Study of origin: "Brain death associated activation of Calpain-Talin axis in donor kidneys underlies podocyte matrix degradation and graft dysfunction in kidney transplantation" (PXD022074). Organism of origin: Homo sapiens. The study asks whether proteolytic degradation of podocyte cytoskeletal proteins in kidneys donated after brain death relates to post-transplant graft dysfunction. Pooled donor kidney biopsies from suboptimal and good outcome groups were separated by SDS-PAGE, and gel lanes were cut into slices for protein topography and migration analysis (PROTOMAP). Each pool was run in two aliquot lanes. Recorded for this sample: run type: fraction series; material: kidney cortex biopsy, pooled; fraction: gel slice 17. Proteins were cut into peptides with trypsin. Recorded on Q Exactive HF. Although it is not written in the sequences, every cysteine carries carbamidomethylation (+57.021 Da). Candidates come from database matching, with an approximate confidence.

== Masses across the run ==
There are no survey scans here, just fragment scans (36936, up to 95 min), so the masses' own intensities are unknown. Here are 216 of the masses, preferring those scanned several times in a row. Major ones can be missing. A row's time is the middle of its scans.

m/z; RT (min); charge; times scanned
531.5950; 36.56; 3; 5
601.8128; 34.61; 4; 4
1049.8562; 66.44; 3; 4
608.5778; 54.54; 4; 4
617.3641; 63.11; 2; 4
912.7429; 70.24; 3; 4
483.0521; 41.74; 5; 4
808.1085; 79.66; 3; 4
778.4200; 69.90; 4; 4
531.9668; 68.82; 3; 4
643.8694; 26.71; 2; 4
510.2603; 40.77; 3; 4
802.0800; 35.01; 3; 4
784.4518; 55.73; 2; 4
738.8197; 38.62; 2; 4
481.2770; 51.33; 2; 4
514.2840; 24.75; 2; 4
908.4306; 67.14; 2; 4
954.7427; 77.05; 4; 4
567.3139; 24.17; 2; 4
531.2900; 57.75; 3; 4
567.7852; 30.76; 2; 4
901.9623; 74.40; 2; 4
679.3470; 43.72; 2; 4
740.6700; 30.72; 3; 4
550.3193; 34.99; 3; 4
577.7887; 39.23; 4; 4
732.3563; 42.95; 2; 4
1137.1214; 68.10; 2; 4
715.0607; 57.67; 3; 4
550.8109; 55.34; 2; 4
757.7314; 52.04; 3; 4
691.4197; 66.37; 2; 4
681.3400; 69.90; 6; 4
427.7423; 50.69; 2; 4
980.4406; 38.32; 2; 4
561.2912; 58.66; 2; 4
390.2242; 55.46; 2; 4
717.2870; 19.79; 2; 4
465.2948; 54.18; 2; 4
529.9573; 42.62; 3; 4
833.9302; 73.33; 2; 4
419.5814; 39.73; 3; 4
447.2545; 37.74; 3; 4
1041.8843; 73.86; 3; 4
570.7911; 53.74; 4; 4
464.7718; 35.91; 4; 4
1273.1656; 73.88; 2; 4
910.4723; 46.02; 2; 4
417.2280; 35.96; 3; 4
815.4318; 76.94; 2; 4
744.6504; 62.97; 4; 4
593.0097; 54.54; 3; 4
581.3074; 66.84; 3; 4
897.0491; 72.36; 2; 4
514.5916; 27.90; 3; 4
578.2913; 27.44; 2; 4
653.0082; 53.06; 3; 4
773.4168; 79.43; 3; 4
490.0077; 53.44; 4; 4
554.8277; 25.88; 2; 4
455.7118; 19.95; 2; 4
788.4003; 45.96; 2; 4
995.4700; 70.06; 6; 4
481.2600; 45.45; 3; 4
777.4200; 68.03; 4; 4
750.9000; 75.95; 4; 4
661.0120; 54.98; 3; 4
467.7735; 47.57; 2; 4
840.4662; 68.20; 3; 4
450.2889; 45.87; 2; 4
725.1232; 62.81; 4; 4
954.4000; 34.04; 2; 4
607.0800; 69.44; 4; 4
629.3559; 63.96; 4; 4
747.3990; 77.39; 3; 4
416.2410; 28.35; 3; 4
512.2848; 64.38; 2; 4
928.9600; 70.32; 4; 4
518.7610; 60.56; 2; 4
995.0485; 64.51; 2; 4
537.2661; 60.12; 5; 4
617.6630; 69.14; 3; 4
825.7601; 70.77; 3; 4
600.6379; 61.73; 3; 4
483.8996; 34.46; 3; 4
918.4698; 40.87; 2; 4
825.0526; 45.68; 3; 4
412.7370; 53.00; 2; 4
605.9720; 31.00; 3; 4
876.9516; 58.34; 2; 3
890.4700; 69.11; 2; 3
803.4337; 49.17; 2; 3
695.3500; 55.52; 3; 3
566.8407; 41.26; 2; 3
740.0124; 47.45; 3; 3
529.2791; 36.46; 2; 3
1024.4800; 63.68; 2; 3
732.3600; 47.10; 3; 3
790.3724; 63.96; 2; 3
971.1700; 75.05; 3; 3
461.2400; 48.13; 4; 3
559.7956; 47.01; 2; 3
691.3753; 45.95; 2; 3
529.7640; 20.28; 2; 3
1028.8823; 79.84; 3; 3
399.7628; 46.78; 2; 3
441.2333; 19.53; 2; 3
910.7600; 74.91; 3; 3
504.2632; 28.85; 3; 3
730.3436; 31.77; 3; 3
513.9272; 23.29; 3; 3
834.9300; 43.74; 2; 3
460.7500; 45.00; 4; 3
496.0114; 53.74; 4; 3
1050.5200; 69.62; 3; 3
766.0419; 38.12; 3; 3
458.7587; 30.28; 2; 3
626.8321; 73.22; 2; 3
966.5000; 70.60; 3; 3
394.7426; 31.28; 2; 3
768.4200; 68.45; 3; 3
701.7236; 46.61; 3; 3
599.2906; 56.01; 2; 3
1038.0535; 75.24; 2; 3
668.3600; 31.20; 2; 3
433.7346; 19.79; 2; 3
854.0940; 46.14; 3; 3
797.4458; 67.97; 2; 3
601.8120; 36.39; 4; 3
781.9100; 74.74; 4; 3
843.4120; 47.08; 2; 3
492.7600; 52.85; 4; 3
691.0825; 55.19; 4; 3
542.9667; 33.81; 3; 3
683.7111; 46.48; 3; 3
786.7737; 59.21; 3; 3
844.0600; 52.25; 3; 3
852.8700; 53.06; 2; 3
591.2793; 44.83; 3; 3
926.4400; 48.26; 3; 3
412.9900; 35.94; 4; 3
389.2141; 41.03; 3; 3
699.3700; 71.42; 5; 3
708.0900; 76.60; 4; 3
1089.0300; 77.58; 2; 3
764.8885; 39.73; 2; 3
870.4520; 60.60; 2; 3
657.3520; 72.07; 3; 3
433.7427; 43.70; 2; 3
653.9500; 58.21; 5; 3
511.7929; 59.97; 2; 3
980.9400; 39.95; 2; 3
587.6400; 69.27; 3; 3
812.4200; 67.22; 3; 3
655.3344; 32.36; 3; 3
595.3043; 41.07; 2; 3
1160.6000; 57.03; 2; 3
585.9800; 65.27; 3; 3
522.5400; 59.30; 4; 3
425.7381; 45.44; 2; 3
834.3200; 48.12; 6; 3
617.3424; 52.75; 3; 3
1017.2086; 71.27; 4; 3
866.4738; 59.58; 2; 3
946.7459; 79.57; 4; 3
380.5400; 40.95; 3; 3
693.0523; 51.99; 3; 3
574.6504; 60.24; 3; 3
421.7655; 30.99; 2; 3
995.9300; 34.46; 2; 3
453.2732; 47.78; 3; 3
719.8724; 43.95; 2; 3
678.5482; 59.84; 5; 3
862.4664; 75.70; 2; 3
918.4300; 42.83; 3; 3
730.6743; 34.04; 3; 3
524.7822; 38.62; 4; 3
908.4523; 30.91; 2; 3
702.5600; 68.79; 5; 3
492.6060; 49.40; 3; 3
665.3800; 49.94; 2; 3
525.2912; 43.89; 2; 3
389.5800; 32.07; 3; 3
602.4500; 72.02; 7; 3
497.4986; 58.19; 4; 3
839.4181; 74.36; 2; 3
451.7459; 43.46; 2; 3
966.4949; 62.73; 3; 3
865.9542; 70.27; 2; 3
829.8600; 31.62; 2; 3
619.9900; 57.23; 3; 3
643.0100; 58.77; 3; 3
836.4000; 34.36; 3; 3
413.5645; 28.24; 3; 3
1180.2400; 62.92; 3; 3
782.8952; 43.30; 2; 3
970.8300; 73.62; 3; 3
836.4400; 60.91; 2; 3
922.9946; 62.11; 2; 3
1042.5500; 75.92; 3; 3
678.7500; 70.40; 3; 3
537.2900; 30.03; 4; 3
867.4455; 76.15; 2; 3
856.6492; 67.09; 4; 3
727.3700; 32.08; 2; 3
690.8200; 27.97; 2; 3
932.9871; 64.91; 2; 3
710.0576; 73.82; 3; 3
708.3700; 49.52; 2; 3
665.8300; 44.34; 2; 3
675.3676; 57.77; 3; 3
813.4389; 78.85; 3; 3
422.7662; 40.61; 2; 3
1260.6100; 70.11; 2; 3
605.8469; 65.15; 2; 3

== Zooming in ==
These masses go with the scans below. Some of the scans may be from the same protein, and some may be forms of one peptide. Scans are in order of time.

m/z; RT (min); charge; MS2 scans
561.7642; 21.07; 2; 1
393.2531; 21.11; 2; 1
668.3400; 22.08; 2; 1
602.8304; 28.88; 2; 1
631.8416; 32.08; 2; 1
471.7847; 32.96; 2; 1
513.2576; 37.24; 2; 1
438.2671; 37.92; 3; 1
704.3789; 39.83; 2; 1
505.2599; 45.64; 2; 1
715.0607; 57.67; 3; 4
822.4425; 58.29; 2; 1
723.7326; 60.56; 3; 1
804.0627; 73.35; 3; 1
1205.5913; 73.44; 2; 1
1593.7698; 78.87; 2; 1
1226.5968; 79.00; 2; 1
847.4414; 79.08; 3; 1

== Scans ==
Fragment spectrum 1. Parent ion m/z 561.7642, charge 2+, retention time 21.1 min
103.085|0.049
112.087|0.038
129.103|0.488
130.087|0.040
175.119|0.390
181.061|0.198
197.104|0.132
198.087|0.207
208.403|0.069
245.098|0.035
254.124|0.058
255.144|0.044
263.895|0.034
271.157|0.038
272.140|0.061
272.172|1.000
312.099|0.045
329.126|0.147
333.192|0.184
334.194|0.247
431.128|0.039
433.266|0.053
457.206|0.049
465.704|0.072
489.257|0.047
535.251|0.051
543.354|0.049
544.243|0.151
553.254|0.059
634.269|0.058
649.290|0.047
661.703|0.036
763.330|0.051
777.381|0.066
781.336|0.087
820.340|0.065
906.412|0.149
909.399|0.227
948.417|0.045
Peak labels:
- y1 +R, 175.119
- y5, 634.269
- y6 +F, 781.336
- y8 +GA, 909.399
- b5, 489.257
- b6 +C, 649.290
- b7 +N, 763.330
- b8 +G, 820.340
- b9 +Q, 948.417
- b2-17, 197.104
- b3-17, 254.124
- b9-18^2, 465.704
- parent-17^2, 553.254
- imm. R-17, 112.087
ID: GRGAFCNGQR, 99%
Protein: Inositol monophosphatase 2 (IMPA2, O14732)

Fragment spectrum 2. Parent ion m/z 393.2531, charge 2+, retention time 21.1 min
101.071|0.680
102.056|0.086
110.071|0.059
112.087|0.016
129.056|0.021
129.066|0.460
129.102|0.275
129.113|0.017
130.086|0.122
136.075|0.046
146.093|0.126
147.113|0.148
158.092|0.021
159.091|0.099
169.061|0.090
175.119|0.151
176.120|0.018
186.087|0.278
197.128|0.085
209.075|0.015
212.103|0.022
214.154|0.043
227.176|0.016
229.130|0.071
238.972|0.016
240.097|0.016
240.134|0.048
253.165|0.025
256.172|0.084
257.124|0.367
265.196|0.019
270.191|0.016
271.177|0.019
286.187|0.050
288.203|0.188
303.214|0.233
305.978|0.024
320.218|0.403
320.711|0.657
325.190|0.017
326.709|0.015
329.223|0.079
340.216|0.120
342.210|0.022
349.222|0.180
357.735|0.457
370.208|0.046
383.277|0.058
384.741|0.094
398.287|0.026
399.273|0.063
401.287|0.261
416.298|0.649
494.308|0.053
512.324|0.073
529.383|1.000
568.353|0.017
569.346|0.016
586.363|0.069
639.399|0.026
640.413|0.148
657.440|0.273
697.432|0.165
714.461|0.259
Peak labels:
- y1 +K, 147.113
- y2 +R, 303.214
- y3 +I, 416.298
- y4 +I, 529.383
- y4^2, 265.196
- y5 +Q, 657.440
- y5^2, 329.223
- y6 +G, 714.461
- y6^2, 357.735
- b2 +AG, 129.066
- b3 +Q, 257.124
- b4 +I, 370.208
- b6 +IR, 639.399
- y1-18, 129.102
- y1-17, 130.086
- y2-17, 286.187
- y3-18, 398.287
- y3-17, 399.273
- y5-17, 640.413
- y5-17^2, 320.711
- y6-17, 697.432
- y6-17^2, 349.222
- b3-17, 240.097
- a2, 101.071
- a3, 229.130
- parent-17^2, 384.741
- internal GQ-28, 158.092
- internal GQ, 186.087
- internal II, 227.176
- internal IR, 270.191
- internal IIR, 383.277
- imm. R-17, 112.087
- imm. R, 129.113
ID: AGQIIRK, 99%
Protein: Inositol monophosphatase 2 (IMPA2, O14732)

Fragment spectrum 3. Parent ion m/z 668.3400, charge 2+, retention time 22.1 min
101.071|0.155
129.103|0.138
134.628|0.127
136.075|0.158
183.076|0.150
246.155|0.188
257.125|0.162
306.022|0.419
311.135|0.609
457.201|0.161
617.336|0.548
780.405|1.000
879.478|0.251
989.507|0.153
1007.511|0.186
Peak labels:
- y2 +AR, 246.155
- y6, 617.336
- y7 +Y, 780.405
- y8 +V, 879.478
- y9 +Q, 1007.511
- b4, 457.201
- y9-18, 989.507
- b2-18, 183.076
- b3-18, 311.135
- internal QQ, 257.125
- imm. Q, 101.071
- imm. Y, 136.075
ID: EAQQVYGGKEAR, 90%
Protein: Prostaglandin E synthase 2 (PTGES2, Q9H7Z7)

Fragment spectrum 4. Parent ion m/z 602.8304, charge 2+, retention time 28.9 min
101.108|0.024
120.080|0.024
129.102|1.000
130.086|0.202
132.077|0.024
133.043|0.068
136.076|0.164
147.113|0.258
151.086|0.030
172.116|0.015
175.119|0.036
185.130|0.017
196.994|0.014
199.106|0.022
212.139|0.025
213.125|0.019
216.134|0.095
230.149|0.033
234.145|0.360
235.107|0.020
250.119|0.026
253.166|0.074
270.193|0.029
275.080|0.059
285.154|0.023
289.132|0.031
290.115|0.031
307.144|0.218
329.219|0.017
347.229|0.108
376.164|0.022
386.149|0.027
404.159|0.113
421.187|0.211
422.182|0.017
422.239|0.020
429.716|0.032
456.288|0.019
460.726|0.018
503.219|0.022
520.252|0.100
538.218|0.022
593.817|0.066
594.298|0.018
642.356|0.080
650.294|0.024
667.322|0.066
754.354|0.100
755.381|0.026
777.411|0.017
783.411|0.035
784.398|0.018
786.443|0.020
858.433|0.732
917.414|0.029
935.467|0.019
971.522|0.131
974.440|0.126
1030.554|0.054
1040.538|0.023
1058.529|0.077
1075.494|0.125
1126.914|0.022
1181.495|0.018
Peak labels:
- y1 +K, 147.113
- y2 +S, 234.145
- y3 +L, 347.229
- y9, 935.467
- b2 +LR, 270.193
- b4 +VS, 456.288
- b6 +GE, 642.356
- b8 +TD, 858.433
- b8^2, 429.716
- b9 +L, 971.522
- y1-18, 129.102
- y1-17, 130.086
- y2-18, 216.134
- y3-18, 329.219
- b2-17, 253.166
- b10-18, 1040.538
- imm. K, 101.108
ID: LRVSGETDLSK, 99%
Protein: Inositol monophosphatase 2 (IMPA2, O14732)

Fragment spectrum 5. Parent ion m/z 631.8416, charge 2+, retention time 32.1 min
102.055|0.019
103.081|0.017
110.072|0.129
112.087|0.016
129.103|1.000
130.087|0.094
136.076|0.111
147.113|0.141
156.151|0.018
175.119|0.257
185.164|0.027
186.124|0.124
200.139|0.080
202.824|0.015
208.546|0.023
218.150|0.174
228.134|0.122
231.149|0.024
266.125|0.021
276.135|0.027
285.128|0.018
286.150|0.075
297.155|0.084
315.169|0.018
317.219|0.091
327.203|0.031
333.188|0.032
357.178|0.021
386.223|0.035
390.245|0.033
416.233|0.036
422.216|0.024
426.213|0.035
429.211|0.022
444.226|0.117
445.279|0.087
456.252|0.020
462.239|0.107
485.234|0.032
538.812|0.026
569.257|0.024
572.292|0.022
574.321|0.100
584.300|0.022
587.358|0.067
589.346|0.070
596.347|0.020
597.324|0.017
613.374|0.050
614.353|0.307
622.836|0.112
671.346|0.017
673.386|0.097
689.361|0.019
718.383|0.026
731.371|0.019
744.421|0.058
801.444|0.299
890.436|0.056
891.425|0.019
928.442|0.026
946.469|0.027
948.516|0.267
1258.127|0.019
Peak labels:
- y1 +K, 147.113
- y2 +A, 218.150
- y3 +V, 317.219
- y5 +GA, 445.279
- y6 +E, 574.321
- y7 +V, 673.386
- y8 +A, 744.421
- y9 +G, 801.444
- y10 +F, 948.516
- y11^2 +K, 538.812
- b3 +EGK, 315.169
- b4 +F, 462.239
- b7 +GAV, 689.361
- b10 +EGA, 946.469
- y1-18, 129.103
- y1-17, 130.087
- y2-18, 200.139
- b3-18, 297.155
- b4-18, 444.226
- b6-18, 572.292
- b7-18, 671.346
- b9-18^2, 429.211
- b10-18, 928.442
- a1, 102.055
- parent-18^2, 622.836
- internal GAV, 228.134
- internal FGA, 276.135
- internal GAVE, 357.178
ID: EGKFGAVEGAVAK, 99%
Protein: Prostaglandin E synthase 2 (PTGES2, Q9H7Z7)

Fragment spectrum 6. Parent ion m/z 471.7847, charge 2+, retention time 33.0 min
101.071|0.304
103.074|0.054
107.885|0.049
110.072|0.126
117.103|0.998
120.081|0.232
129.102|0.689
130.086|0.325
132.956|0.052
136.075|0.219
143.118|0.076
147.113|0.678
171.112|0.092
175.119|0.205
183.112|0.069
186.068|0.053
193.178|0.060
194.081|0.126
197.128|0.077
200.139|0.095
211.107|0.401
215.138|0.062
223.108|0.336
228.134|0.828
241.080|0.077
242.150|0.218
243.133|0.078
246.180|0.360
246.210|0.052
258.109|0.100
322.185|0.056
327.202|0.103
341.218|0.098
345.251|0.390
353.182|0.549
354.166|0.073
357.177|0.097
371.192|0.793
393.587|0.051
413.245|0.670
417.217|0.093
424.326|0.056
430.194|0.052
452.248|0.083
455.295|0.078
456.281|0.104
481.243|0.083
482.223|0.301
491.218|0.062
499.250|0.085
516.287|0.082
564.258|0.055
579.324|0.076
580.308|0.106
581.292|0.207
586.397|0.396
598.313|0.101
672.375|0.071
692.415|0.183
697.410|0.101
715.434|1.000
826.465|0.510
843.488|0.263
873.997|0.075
Peak labels:
- y1 +K, 147.113
- y2 +V, 246.180
- y3 +V, 345.251
- y5 +IQ, 586.397
- y6 +E, 715.434
- y7 +Q, 843.488
- b2 +VQ, 228.134
- b3 +E, 357.177
- b5 +IQ, 598.313
- y1-18, 129.102
- y1-17, 130.086
- y4-18, 455.295
- y4-17, 456.281
- y7-17, 826.465
- y7-18^2, 413.245
- b2-17, 211.107
- b4-18, 452.248
- b5-18, 580.308
- b5-17, 581.292
- a2, 200.139
- internal EI-28, 215.138
- internal IQ, 242.150
- internal EI, 243.133
- internal QE, 258.109
- internal QVV, 327.202
- internal IQV, 341.218
- internal QEI-18, 353.182
- internal QEI, 371.192
- internal QEIQ, 499.250
- imm. Q, 101.071
ID: VQEIQVVK, 99%
Protein: Large ribosomal subunit protein bL19m (MRPL19, P49406)

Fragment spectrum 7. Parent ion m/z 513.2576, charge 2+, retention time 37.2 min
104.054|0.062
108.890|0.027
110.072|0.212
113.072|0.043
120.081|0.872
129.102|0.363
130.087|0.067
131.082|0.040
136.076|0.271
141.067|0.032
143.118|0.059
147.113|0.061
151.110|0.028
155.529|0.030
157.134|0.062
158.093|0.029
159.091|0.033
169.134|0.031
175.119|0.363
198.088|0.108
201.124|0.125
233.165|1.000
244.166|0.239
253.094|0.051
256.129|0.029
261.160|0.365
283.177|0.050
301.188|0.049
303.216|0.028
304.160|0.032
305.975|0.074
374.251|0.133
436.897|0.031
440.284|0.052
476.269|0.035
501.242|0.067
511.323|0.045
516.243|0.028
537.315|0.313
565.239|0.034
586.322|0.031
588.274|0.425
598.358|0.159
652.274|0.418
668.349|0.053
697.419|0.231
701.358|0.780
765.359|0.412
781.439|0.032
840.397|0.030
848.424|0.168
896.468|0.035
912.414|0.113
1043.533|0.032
Peak labels:
- y1 +R, 175.119
- y2 +E, 304.160
- y4 +NM[+15.9949], 565.239
- y5 +S, 652.274
- y6 +L, 765.359
- y7 +F, 912.414
- b2 +LF, 261.160
- b3 +L, 374.251
- y1-17, 158.093
- y4-64, 501.242
- y5-64, 588.274
- y6-64, 701.358
- y7-64, 848.424
- a2, 233.165
- internal LS, 201.124
- imm. M, 104.054
- imm. F, 120.081
ID: LFLSNM[+15.9949]ER, 99%
Protein: Inositol monophosphatase 2 (IMPA2, O14732)
Probable co-eluting peptide: GTGIVSAPVPK [z=2] - y1 147.113, y2 244.166, y4 440.284, y5 511.323, b7 586.322, y6 598.358

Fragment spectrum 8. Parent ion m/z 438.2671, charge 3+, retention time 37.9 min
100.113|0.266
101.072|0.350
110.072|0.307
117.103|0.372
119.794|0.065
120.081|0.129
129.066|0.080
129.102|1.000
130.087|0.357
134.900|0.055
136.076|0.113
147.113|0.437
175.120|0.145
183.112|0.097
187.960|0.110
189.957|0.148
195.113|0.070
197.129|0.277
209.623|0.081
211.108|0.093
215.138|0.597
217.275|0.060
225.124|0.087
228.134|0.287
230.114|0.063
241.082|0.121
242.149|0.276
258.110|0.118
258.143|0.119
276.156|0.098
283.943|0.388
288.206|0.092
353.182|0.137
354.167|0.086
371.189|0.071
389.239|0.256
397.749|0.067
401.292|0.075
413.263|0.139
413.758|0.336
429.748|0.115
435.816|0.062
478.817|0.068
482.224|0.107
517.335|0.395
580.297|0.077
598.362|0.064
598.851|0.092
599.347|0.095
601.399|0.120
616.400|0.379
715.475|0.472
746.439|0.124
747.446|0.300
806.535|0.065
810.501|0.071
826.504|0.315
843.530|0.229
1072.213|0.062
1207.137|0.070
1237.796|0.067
Against scan 6, the neutral mass is about 370.22 Da heavier. The peaks in common include scan 6's b2 and y1. Moved by the same mass: that scan's y2 to 616.400 (y5 here), y3 to 715.475 (y6 here).
Peak labels:
- y1 +K, 147.113
- y2 +E, 276.156
- y3 +L, 389.239
- y4 +K, 517.335
- y5 +V, 616.400
- y6 +V, 715.475
- y7 +Q, 843.530
- b2 +VQ, 228.134
- y1-18, 129.102
- y1-17, 130.087
- y2-18, 258.143
- y7-17, 826.504
- y7-18^2, 413.263
- y7-17^2, 413.758
- y10-18^2, 598.362
- y10-17^2, 598.851
- b2-17, 211.108
- imm. Q, 101.072
- y10-17^2 13C, 599.347
ID: VQEIQVVKLEK, 99%
Protein: Large ribosomal subunit protein bL19m (MRPL19, P49406)

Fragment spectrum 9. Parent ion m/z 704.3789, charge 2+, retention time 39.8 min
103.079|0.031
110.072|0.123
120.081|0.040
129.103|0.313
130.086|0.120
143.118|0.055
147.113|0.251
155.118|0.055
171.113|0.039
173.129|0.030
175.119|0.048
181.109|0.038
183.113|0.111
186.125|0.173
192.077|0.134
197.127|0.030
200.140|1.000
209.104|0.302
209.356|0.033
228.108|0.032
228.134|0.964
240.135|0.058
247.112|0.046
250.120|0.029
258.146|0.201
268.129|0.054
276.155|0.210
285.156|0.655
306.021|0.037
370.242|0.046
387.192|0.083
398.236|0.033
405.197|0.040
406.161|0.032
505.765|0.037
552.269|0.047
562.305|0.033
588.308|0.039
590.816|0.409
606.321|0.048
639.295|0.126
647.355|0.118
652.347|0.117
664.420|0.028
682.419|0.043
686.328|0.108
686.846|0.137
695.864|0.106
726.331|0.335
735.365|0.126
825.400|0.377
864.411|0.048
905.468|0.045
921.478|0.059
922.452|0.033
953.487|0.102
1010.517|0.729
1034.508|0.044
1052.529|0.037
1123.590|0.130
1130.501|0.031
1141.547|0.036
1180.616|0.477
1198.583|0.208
Peak labels:
- y1 +K, 147.113
- y2 +E, 276.155
- y3 +E, 405.197
- y4 +F, 552.269
- y5 +S, 639.295
- y6 +S, 726.331
- y7 +V, 825.400
- y8 +K, 953.487
- y9 +G, 1010.517
- y9^2, 505.765
- y10 +I, 1123.590
- y10^2, 562.305
- y11 +G, 1180.616
- y11^2, 590.816
- y12^2 +L, 647.355
- b2 +NL, 228.134
- b3 +G, 285.156
- b4 +I, 398.236
- b7 +GKV, 682.419
- y1-18, 129.103
- y1-17, 130.086
- y2-18, 258.146
- y3-18, 387.192
- b3-17, 268.129
- b7-18, 664.420
- a2, 200.140
- a4, 370.242
- parent-17^2, 695.864
- internal LG-28, 143.118
- internal LG, 171.113
- internal GK, 186.125
- internal FEE, 406.161
- imm. F, 120.081
ID: NLGIGKVSSFEEK, 99%
Protein: Malate dehydrogenase, mitochondrial (MDH2, P40926)

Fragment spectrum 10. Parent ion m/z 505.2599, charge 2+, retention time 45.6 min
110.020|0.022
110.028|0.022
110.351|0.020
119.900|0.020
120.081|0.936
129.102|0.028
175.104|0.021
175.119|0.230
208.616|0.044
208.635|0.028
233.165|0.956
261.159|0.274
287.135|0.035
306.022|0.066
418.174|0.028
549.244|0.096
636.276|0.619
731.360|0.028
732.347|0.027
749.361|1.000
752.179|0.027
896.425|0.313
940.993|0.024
Compared with scan 7, the neutral mass is about 16.00 Da lighter. The peaks in common include scan 7's b2 and y1. Moved by the same mass: scan 7's y4 to 549.244, y5 to 636.276, y6 to 749.361, y7 to 896.425.
Peak labels:
- y1 +R, 175.119
- y4 +NME, 549.244
- y5 +S, 636.276
- y6 +L, 749.361
- y7 +F, 896.425
- b2 +LF, 261.159
- y2-17, 287.135
- y3-17, 418.174
- a2, 233.165
- imm. F, 120.081
ID: LFLSNMER, 99%
Protein: Inositol monophosphatase 2 (IMPA2, O14732)

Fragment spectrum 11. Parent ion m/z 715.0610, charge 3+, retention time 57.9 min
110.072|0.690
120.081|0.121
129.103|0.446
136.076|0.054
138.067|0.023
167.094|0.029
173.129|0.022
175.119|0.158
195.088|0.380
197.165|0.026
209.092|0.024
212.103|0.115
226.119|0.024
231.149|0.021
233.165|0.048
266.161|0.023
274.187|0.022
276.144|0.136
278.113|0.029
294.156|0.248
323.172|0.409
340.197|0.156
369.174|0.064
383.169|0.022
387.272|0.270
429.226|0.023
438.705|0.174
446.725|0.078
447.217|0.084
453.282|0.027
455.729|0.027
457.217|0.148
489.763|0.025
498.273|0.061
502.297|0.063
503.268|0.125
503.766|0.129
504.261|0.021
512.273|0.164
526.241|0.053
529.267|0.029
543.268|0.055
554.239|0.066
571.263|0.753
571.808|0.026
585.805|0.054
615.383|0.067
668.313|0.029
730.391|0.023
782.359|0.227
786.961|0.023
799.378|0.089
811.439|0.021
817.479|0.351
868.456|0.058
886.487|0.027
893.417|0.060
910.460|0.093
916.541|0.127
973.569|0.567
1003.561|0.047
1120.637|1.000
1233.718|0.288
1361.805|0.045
Peak labels:
- y1 +R, 175.119
- y2 +V, 274.187
- y3 +I, 387.272
- y4 +D, 502.297
- y5 +L, 615.383
- y7 +TT, 817.479
- y8 +V, 916.541
- y9 +G, 973.569
- y10 +F, 1120.637
- y11 +I, 1233.718
- y12 +K, 1361.805
- y14^2 +PN, 786.961
- y18^2, 1003.561
- b2 +HG, 195.088
- b3 +V, 294.156
- b4 +Y, 457.217
- b5 +N, 571.263
- b6 +P, 668.313
- b7 +N, 782.359
- b8 +K, 910.460
- b8^2, 455.729
- b9^2 +I, 512.273
- b10^2 +F, 585.805
- b3-18, 276.144
- b5-17, 554.239
- b7-17^2, 383.169
- b8-17, 893.417
- b8-18^2, 446.725
- b8-17^2, 447.217
- b9-18^2, 503.268
- b9-17^2, 503.766
- a2, 167.094
- a3, 266.161
- a4, 429.226
- a5, 543.268
- internal NP, 212.103
- internal YN, 278.113
- internal PNK, 340.197
- internal PNKI, 453.282
- imm. H, 110.072
- imm. F, 120.081
- imm. Y, 136.076
ID: HGVYNPNKIFGVTTLDIVR, 99%
Protein: Malate dehydrogenase, mitochondrial (MDH2, P40926)

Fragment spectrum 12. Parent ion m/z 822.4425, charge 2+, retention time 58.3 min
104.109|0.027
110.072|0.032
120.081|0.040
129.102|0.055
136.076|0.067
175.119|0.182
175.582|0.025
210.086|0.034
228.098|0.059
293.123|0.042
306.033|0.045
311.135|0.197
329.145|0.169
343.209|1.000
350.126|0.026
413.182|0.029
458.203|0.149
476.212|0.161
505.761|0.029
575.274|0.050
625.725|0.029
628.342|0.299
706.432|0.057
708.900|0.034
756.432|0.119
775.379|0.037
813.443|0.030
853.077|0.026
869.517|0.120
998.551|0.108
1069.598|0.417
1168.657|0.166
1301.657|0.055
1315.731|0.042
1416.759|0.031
Peak labels:
- y1 +R, 175.119
- y3 +PA, 343.209
- y6 +GLD, 628.342
- y7 +K, 756.432
- y8 +L, 869.517
- y9 +E, 998.551
- y10 +A, 1069.598
- y11 +V, 1168.657
- y12 +F, 1315.731
- y13 +T, 1416.759
- y13^2, 708.900
- b2 +[+42.0106]-AN, 228.098
- b3 +T, 329.145
- b4 +F, 476.212
- b5 +V, 575.274
- b12, 1301.657
- b2-18, 210.086
- b3-18, 311.135
- b4-18, 458.203
- parent-18^2, 813.443
- imm. F, 120.081
ID: [+42.0106]-ANTFVAELKGLDPAR, 85%
Protein: Malate dehydrogenase, mitochondrial (MDH2, P40926)

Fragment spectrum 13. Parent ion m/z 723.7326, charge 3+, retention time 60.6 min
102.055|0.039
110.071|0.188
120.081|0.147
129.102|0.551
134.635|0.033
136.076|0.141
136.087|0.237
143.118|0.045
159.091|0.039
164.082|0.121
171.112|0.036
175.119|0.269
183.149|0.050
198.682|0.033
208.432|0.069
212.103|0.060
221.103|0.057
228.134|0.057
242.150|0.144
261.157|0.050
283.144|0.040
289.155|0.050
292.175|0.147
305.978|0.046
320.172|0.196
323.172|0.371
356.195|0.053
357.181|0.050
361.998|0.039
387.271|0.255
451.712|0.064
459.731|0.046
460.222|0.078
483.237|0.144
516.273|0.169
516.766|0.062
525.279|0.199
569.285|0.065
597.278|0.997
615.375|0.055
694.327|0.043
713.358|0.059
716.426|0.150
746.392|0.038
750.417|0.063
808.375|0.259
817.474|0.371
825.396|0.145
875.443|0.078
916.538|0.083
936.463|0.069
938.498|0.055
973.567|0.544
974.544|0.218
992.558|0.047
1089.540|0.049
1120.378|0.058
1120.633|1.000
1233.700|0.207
Relative to scan 11, the neutral mass is about 26.01 Da heavier. Shared peaks include that scan's y1, y3, y5, y7, y8, y9, y10 and y11. Shifted by that mass: scan 11's b2 to 221.103, b3 to 320.172, b4 to 483.237, b5 to 597.278, b6 to 694.327.
Peak labels:
- y1 +R, 175.119
- y3 +IV, 387.271
- y5 +LD, 615.375
- y6 +T, 716.426
- y7 +T, 817.474
- y8 +V, 916.538
- y9 +G, 973.567
- y10 +F, 1120.633
- y11 +I, 1233.700
- b1 +[+26.0157]-H, 164.082
- b2 +G, 221.103
- b3 +V, 320.172
- b4 +Y, 483.237
- b5 +N, 597.278
- b6 +P, 694.327
- b7 +N, 808.375
- b8 +K, 936.463
- b9^2 +I, 525.279
- b8-18^2, 459.731
- b8-17^2, 460.222
- b9-18^2, 516.273
- b9-17^2, 516.766
- a1, 136.087
- a3, 292.175
- a5, 569.285
- internal NP, 212.103
- internal IF, 261.157
- imm. H, 110.071
- imm. F, 120.081
- imm. Y, 136.076
ID: [+26.0157]-HGVYNPNKIFGVTTLDIVR, 90%
Protein: Malate dehydrogenase, mitochondrial (MDH2, P40926)

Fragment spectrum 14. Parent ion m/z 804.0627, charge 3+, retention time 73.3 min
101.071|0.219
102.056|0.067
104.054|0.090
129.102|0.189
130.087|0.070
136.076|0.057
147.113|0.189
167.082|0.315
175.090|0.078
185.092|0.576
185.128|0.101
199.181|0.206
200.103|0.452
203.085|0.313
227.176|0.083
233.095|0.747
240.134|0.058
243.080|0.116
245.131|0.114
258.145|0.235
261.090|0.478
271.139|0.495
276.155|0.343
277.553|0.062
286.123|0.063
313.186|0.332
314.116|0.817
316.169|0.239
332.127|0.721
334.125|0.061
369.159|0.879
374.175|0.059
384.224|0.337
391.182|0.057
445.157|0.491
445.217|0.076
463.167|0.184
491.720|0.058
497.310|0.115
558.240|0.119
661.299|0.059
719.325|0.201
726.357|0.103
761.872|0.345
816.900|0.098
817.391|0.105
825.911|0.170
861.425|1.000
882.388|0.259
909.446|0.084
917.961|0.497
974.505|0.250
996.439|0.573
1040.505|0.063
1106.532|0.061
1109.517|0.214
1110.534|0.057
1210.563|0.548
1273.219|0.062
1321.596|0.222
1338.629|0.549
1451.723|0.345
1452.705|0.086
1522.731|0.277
Peak labels:
- y1 +K, 147.113
- y2 +E, 276.155
- y3 +D, 391.182
- y6 +GRD, 719.325
- y7 +Y, 882.388
- y8 +N, 996.439
- y9 +I, 1109.517
- y10 +T, 1210.563
- y11 +Q, 1338.629
- y12 +L, 1451.723
- y12^2, 726.357
- y13 +A, 1522.731
- y13^2, 761.872
- y14^2 +Q, 825.911
- y15^2 +A, 861.425
- y16^2 +I, 917.961
- y17^2 +L, 974.505
- b2 +EM, 261.090
- b3 +A, 332.127
- b4 +M, 463.167
- y1-18, 129.102
- y1-17, 130.087
- y2-18, 258.145
- y11-17, 1321.596
- y11-17^2, 661.299
- y14-18^2, 816.900
- y14-17^2, 817.391
- y16-17^2, 909.446
- b2-18, 243.080
- b3-18, 314.116
- b4-18, 445.157
- b5-18, 558.240
- a1, 102.056
- a2, 233.095
- internal MA-28, 175.090
- internal IA, 185.128
- internal LI-28, 199.181
- internal AQ, 200.103
- internal MA, 203.085
- internal LI, 227.176
- internal ML, 245.131
- internal AQA, 271.139
- internal IAQ, 313.186
- internal AML, 316.169
- internal MAM, 334.125
- internal IAQA, 384.224
- imm. Q, 101.071
- imm. M, 104.054
- imm. Y, 136.076
ID: EMAMLIAQALQTINYGRDDEK, 99%
Protein: Inositol monophosphatase 2 (IMPA2, O14732)

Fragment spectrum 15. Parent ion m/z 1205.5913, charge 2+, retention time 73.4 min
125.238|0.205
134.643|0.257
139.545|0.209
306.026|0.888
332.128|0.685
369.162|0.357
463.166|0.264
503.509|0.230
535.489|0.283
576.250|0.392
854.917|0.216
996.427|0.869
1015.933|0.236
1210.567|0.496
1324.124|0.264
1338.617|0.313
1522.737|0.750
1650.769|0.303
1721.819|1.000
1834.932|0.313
The same neutral mass as scan 14, at another charge and at about the same time. Shared peaks include that scan's b3, b4, y8, y10, y11 and y13.
Peak labels:
- y8, 996.427
- y10 +TI, 1210.567
- y11 +Q, 1338.617
- y13 +AL, 1522.737
- y15 +AQ, 1721.819
- y16 +I, 1834.932
- b3 +EMA, 332.128
- b4 +M, 463.166
- b5 +L, 576.250
ID: EMAMLIAQALQTINYGRDDEK, 90%
Protein: Inositol monophosphatase 2 (IMPA2, O14732)

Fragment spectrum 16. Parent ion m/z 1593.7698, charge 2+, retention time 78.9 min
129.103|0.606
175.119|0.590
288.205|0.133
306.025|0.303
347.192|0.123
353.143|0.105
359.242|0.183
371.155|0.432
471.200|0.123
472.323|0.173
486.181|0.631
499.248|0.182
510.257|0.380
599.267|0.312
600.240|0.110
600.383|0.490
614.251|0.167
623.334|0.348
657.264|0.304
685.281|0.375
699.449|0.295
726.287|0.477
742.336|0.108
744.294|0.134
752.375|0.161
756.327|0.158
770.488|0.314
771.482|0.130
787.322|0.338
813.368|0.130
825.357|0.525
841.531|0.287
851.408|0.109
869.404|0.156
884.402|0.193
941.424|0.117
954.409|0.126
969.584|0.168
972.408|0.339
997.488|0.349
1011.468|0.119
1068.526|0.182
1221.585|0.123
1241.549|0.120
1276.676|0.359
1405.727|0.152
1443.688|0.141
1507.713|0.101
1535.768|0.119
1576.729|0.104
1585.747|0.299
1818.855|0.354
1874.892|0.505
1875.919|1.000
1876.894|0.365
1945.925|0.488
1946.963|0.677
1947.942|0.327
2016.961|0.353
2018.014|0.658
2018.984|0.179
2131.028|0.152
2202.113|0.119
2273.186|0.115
Peak labels:
- y1 +R, 175.119
- y2 +L, 288.205
- y3 +A, 359.242
- y4 +L, 472.323
- y5 +Q, 600.383
- y6 +V, 699.449
- y7 +A, 770.488
- y8 +A, 841.531
- y9 +Q, 969.584
- y11 +CF, 1276.676
- y12 +E, 1405.727
- y16, 1874.892
- y17 +A, 1945.925
- y18 +A, 2016.961
- b7, 787.322
- internal PSGE, 371.155
- internal PSGED, 486.181
ID: [+42.0106]-MKPSGEDQAALAAGPWEECFQAAVQLALR, 95%
Protein: Inositol monophosphatase 2 (IMPA2, O14732)

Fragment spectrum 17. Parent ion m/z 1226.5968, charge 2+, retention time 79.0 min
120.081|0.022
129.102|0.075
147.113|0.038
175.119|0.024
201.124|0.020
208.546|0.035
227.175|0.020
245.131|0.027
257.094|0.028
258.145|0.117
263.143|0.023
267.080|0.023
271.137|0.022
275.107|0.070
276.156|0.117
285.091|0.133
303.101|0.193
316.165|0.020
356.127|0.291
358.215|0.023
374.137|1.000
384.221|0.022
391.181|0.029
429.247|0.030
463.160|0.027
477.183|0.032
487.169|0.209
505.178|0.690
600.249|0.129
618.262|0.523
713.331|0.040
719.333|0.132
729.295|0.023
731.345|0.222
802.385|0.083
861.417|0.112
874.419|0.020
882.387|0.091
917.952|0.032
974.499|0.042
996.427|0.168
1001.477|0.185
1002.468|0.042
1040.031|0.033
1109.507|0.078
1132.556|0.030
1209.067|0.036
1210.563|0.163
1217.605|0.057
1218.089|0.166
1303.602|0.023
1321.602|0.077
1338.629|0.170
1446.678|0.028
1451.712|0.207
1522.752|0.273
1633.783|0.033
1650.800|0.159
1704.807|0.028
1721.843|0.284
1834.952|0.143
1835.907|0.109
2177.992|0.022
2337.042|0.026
Relative to scan 15, the neutral mass is about 42.01 Da heavier. Shared peaks include scan 15's y8, y10, y11, y13, y15 and y16. Moved by the same mass: scan 15's b3 to 374.137, b4 to 505.178, b5 to 618.262.
Peak labels:
- y1 +K, 147.113
- y2 +E, 276.156
- y3 +D, 391.181
- y6 +GRD, 719.333
- y7 +Y, 882.387
- y8 +N, 996.427
- y9 +I, 1109.507
- y10 +T, 1210.563
- y11 +Q, 1338.629
- y12 +L, 1451.712
- y13 +A, 1522.752
- y14 +Q, 1650.800
- y15 +A, 1721.843
- y15^2, 861.417
- y16 +I, 1834.952
- y16^2, 917.952
- y17^2 +L, 974.499
- y18^2 +M, 1040.031
- b2 +[+26.0157]-EM[+15.9949], 303.101
- b3 +A, 374.137
- b4 +M, 505.178
- b5 +L, 618.262
- b6 +I, 731.345
- b7 +A, 802.385
- b9 +QA, 1001.477
- y1-18, 129.102
- y2-18, 258.145
- y11-17, 1321.602
- y14-17, 1633.783
- y15-17, 1704.807
- b2-18, 285.091
- b3-18, 356.127
- b4-18, 487.169
- b5-18, 600.249
- b6-18, 713.331
- a2, 275.107
- a4, 477.183
- parent-18^2, 1217.605
- parent-17^2, 1218.089
- internal LI, 227.175
- internal ML, 245.131
- internal AQA, 271.137
- internal MLI, 358.215
- internal IAQA, 384.221
ID: [+26.0157]-EM[+15.9949]AMLIAQALQTINYGRDDEK, 90%
Protein: Inositol monophosphatase 2 (IMPA2, O14732)

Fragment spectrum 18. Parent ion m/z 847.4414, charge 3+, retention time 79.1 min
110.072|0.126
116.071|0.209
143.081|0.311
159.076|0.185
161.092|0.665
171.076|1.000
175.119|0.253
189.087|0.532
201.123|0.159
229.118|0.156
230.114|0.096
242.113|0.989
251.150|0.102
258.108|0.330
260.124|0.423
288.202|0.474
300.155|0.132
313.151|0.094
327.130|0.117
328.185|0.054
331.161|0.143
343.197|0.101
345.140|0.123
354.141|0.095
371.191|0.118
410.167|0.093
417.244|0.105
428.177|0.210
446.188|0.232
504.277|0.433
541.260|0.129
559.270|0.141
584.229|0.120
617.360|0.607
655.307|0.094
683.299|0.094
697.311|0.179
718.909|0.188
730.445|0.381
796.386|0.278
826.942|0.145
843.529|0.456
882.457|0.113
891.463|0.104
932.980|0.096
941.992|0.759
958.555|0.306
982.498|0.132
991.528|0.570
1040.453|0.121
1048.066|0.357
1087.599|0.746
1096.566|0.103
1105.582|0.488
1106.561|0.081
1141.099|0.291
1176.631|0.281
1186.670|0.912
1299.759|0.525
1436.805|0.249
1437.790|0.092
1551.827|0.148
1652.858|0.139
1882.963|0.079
Peak labels:
- y1 +R, 175.119
- y2 +L, 288.202
- y3 +E, 417.244
- y4 +S, 504.277
- y5 +I, 617.360
- y6 +I, 730.445
- y7 +L, 843.529
- y8 +D, 958.555
- y9 +E, 1087.599
- y10 +V, 1186.670
- y11 +L, 1299.759
- y12 +H, 1436.805
- y12^2, 718.909
- y13 +D, 1551.827
- y14^2 +T, 826.942
- y15^2 +E, 891.463
- y16 +T, 1882.963
- y16^2, 941.992
- y17^2 +V, 991.528
- y18^2 +L, 1048.066
- y19^2 +D, 1105.582
- y20^2 +A, 1141.099
- b2 +TS, 189.087
- b3 +A, 260.124
- b4 +A, 331.161
- b5 +D, 446.188
- b6 +L, 559.270
- y15-18^2, 882.457
- y16-18^2, 932.980
- y19-18^2, 1096.566
- b2-18, 171.076
- b3-18, 242.113
- b4-18, 313.151
- b5-18, 428.177
- b6-18, 541.260
- a2, 161.092
- internal AA, 143.081
- internal SA, 159.076
- internal VT, 201.123
- internal DL, 229.118
- internal SAA, 230.114
- internal HL, 251.150
- internal AAD, 258.108
- internal ADL, 300.155
- internal DLV, 328.185
- internal SAAD, 345.140
- internal TDH, 354.141
- internal AADL, 371.191
- imm. H, 110.072
ID: TSAADLVTETDHLVEDLIISELR, 99%
Protein: Inositol monophosphatase 2 (IMPA2, O14732)

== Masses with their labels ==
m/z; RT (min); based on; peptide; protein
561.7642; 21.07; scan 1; GRGAFCNGQR; IMPA2
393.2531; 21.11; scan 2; AGQIIRK; IMPA2
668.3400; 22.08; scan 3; EAQQVYGGKEAR; PTGES2
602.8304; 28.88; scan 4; LRVSGETDLSK; IMPA2
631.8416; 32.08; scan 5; EGKFGAVEGAVAK; PTGES2
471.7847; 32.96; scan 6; VQEIQVVK; MRPL19
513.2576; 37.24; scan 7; LFLSNM[+15.9949]ER; IMPA2
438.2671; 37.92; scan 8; VQEIQVVKLEK; MRPL19
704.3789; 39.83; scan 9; NLGIGKVSSFEEK; MDH2
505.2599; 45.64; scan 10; LFLSNMER; IMPA2
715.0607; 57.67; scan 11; HGVYNPNKIFGVTTLDIVR; MDH2
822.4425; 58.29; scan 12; [+42.0106]-ANTFVAELKGLDPAR; MDH2
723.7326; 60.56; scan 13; [+26.0157]-HGVYNPNKIFGVTTLDIVR; MDH2
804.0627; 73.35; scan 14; EMAMLIAQALQTINYGRDDEK; IMPA2
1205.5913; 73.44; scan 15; EMAMLIAQALQTINYGRDDEK; IMPA2
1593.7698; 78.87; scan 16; [+42.0106]-MKPSGEDQAALAAGPWEECFQAAVQLALR; IMPA2
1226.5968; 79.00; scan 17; [+26.0157]-EM[+15.9949]AMLIAQALQTINYGRDDEK; IMPA2
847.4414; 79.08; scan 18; TSAADLVTETDHLVEDLIISELR; IMPA2

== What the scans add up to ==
- Scans 1, 2, 4, 7, 10, 14, 15, 16, 17 and 18: 7 peptides of Inositol monophosphatase 2 (IMPA2, O14732). These scans cover residues 1-36, 48-70, 147-167, 185-192 and 268-288 of its 288 residues.
- Scans 3 and 5: 2 peptides of Prostaglandin E synthase 2 (PTGES2, Q9H7Z7). These scans cover residues 217-228 and 267-279 of its 377 residues.
- Scans 6 and 8: 2 peptides of Large ribosomal subunit protein bL19m (MRPL19, P49406). These scans cover residues 171-181 of its 292 residues.
- Scans 9, 11, 12 and 13: 3 peptides of Malate dehydrogenase, mitochondrial (MDH2, P40926). These scans cover residues 158-191 and 302-314 of its 338 residues.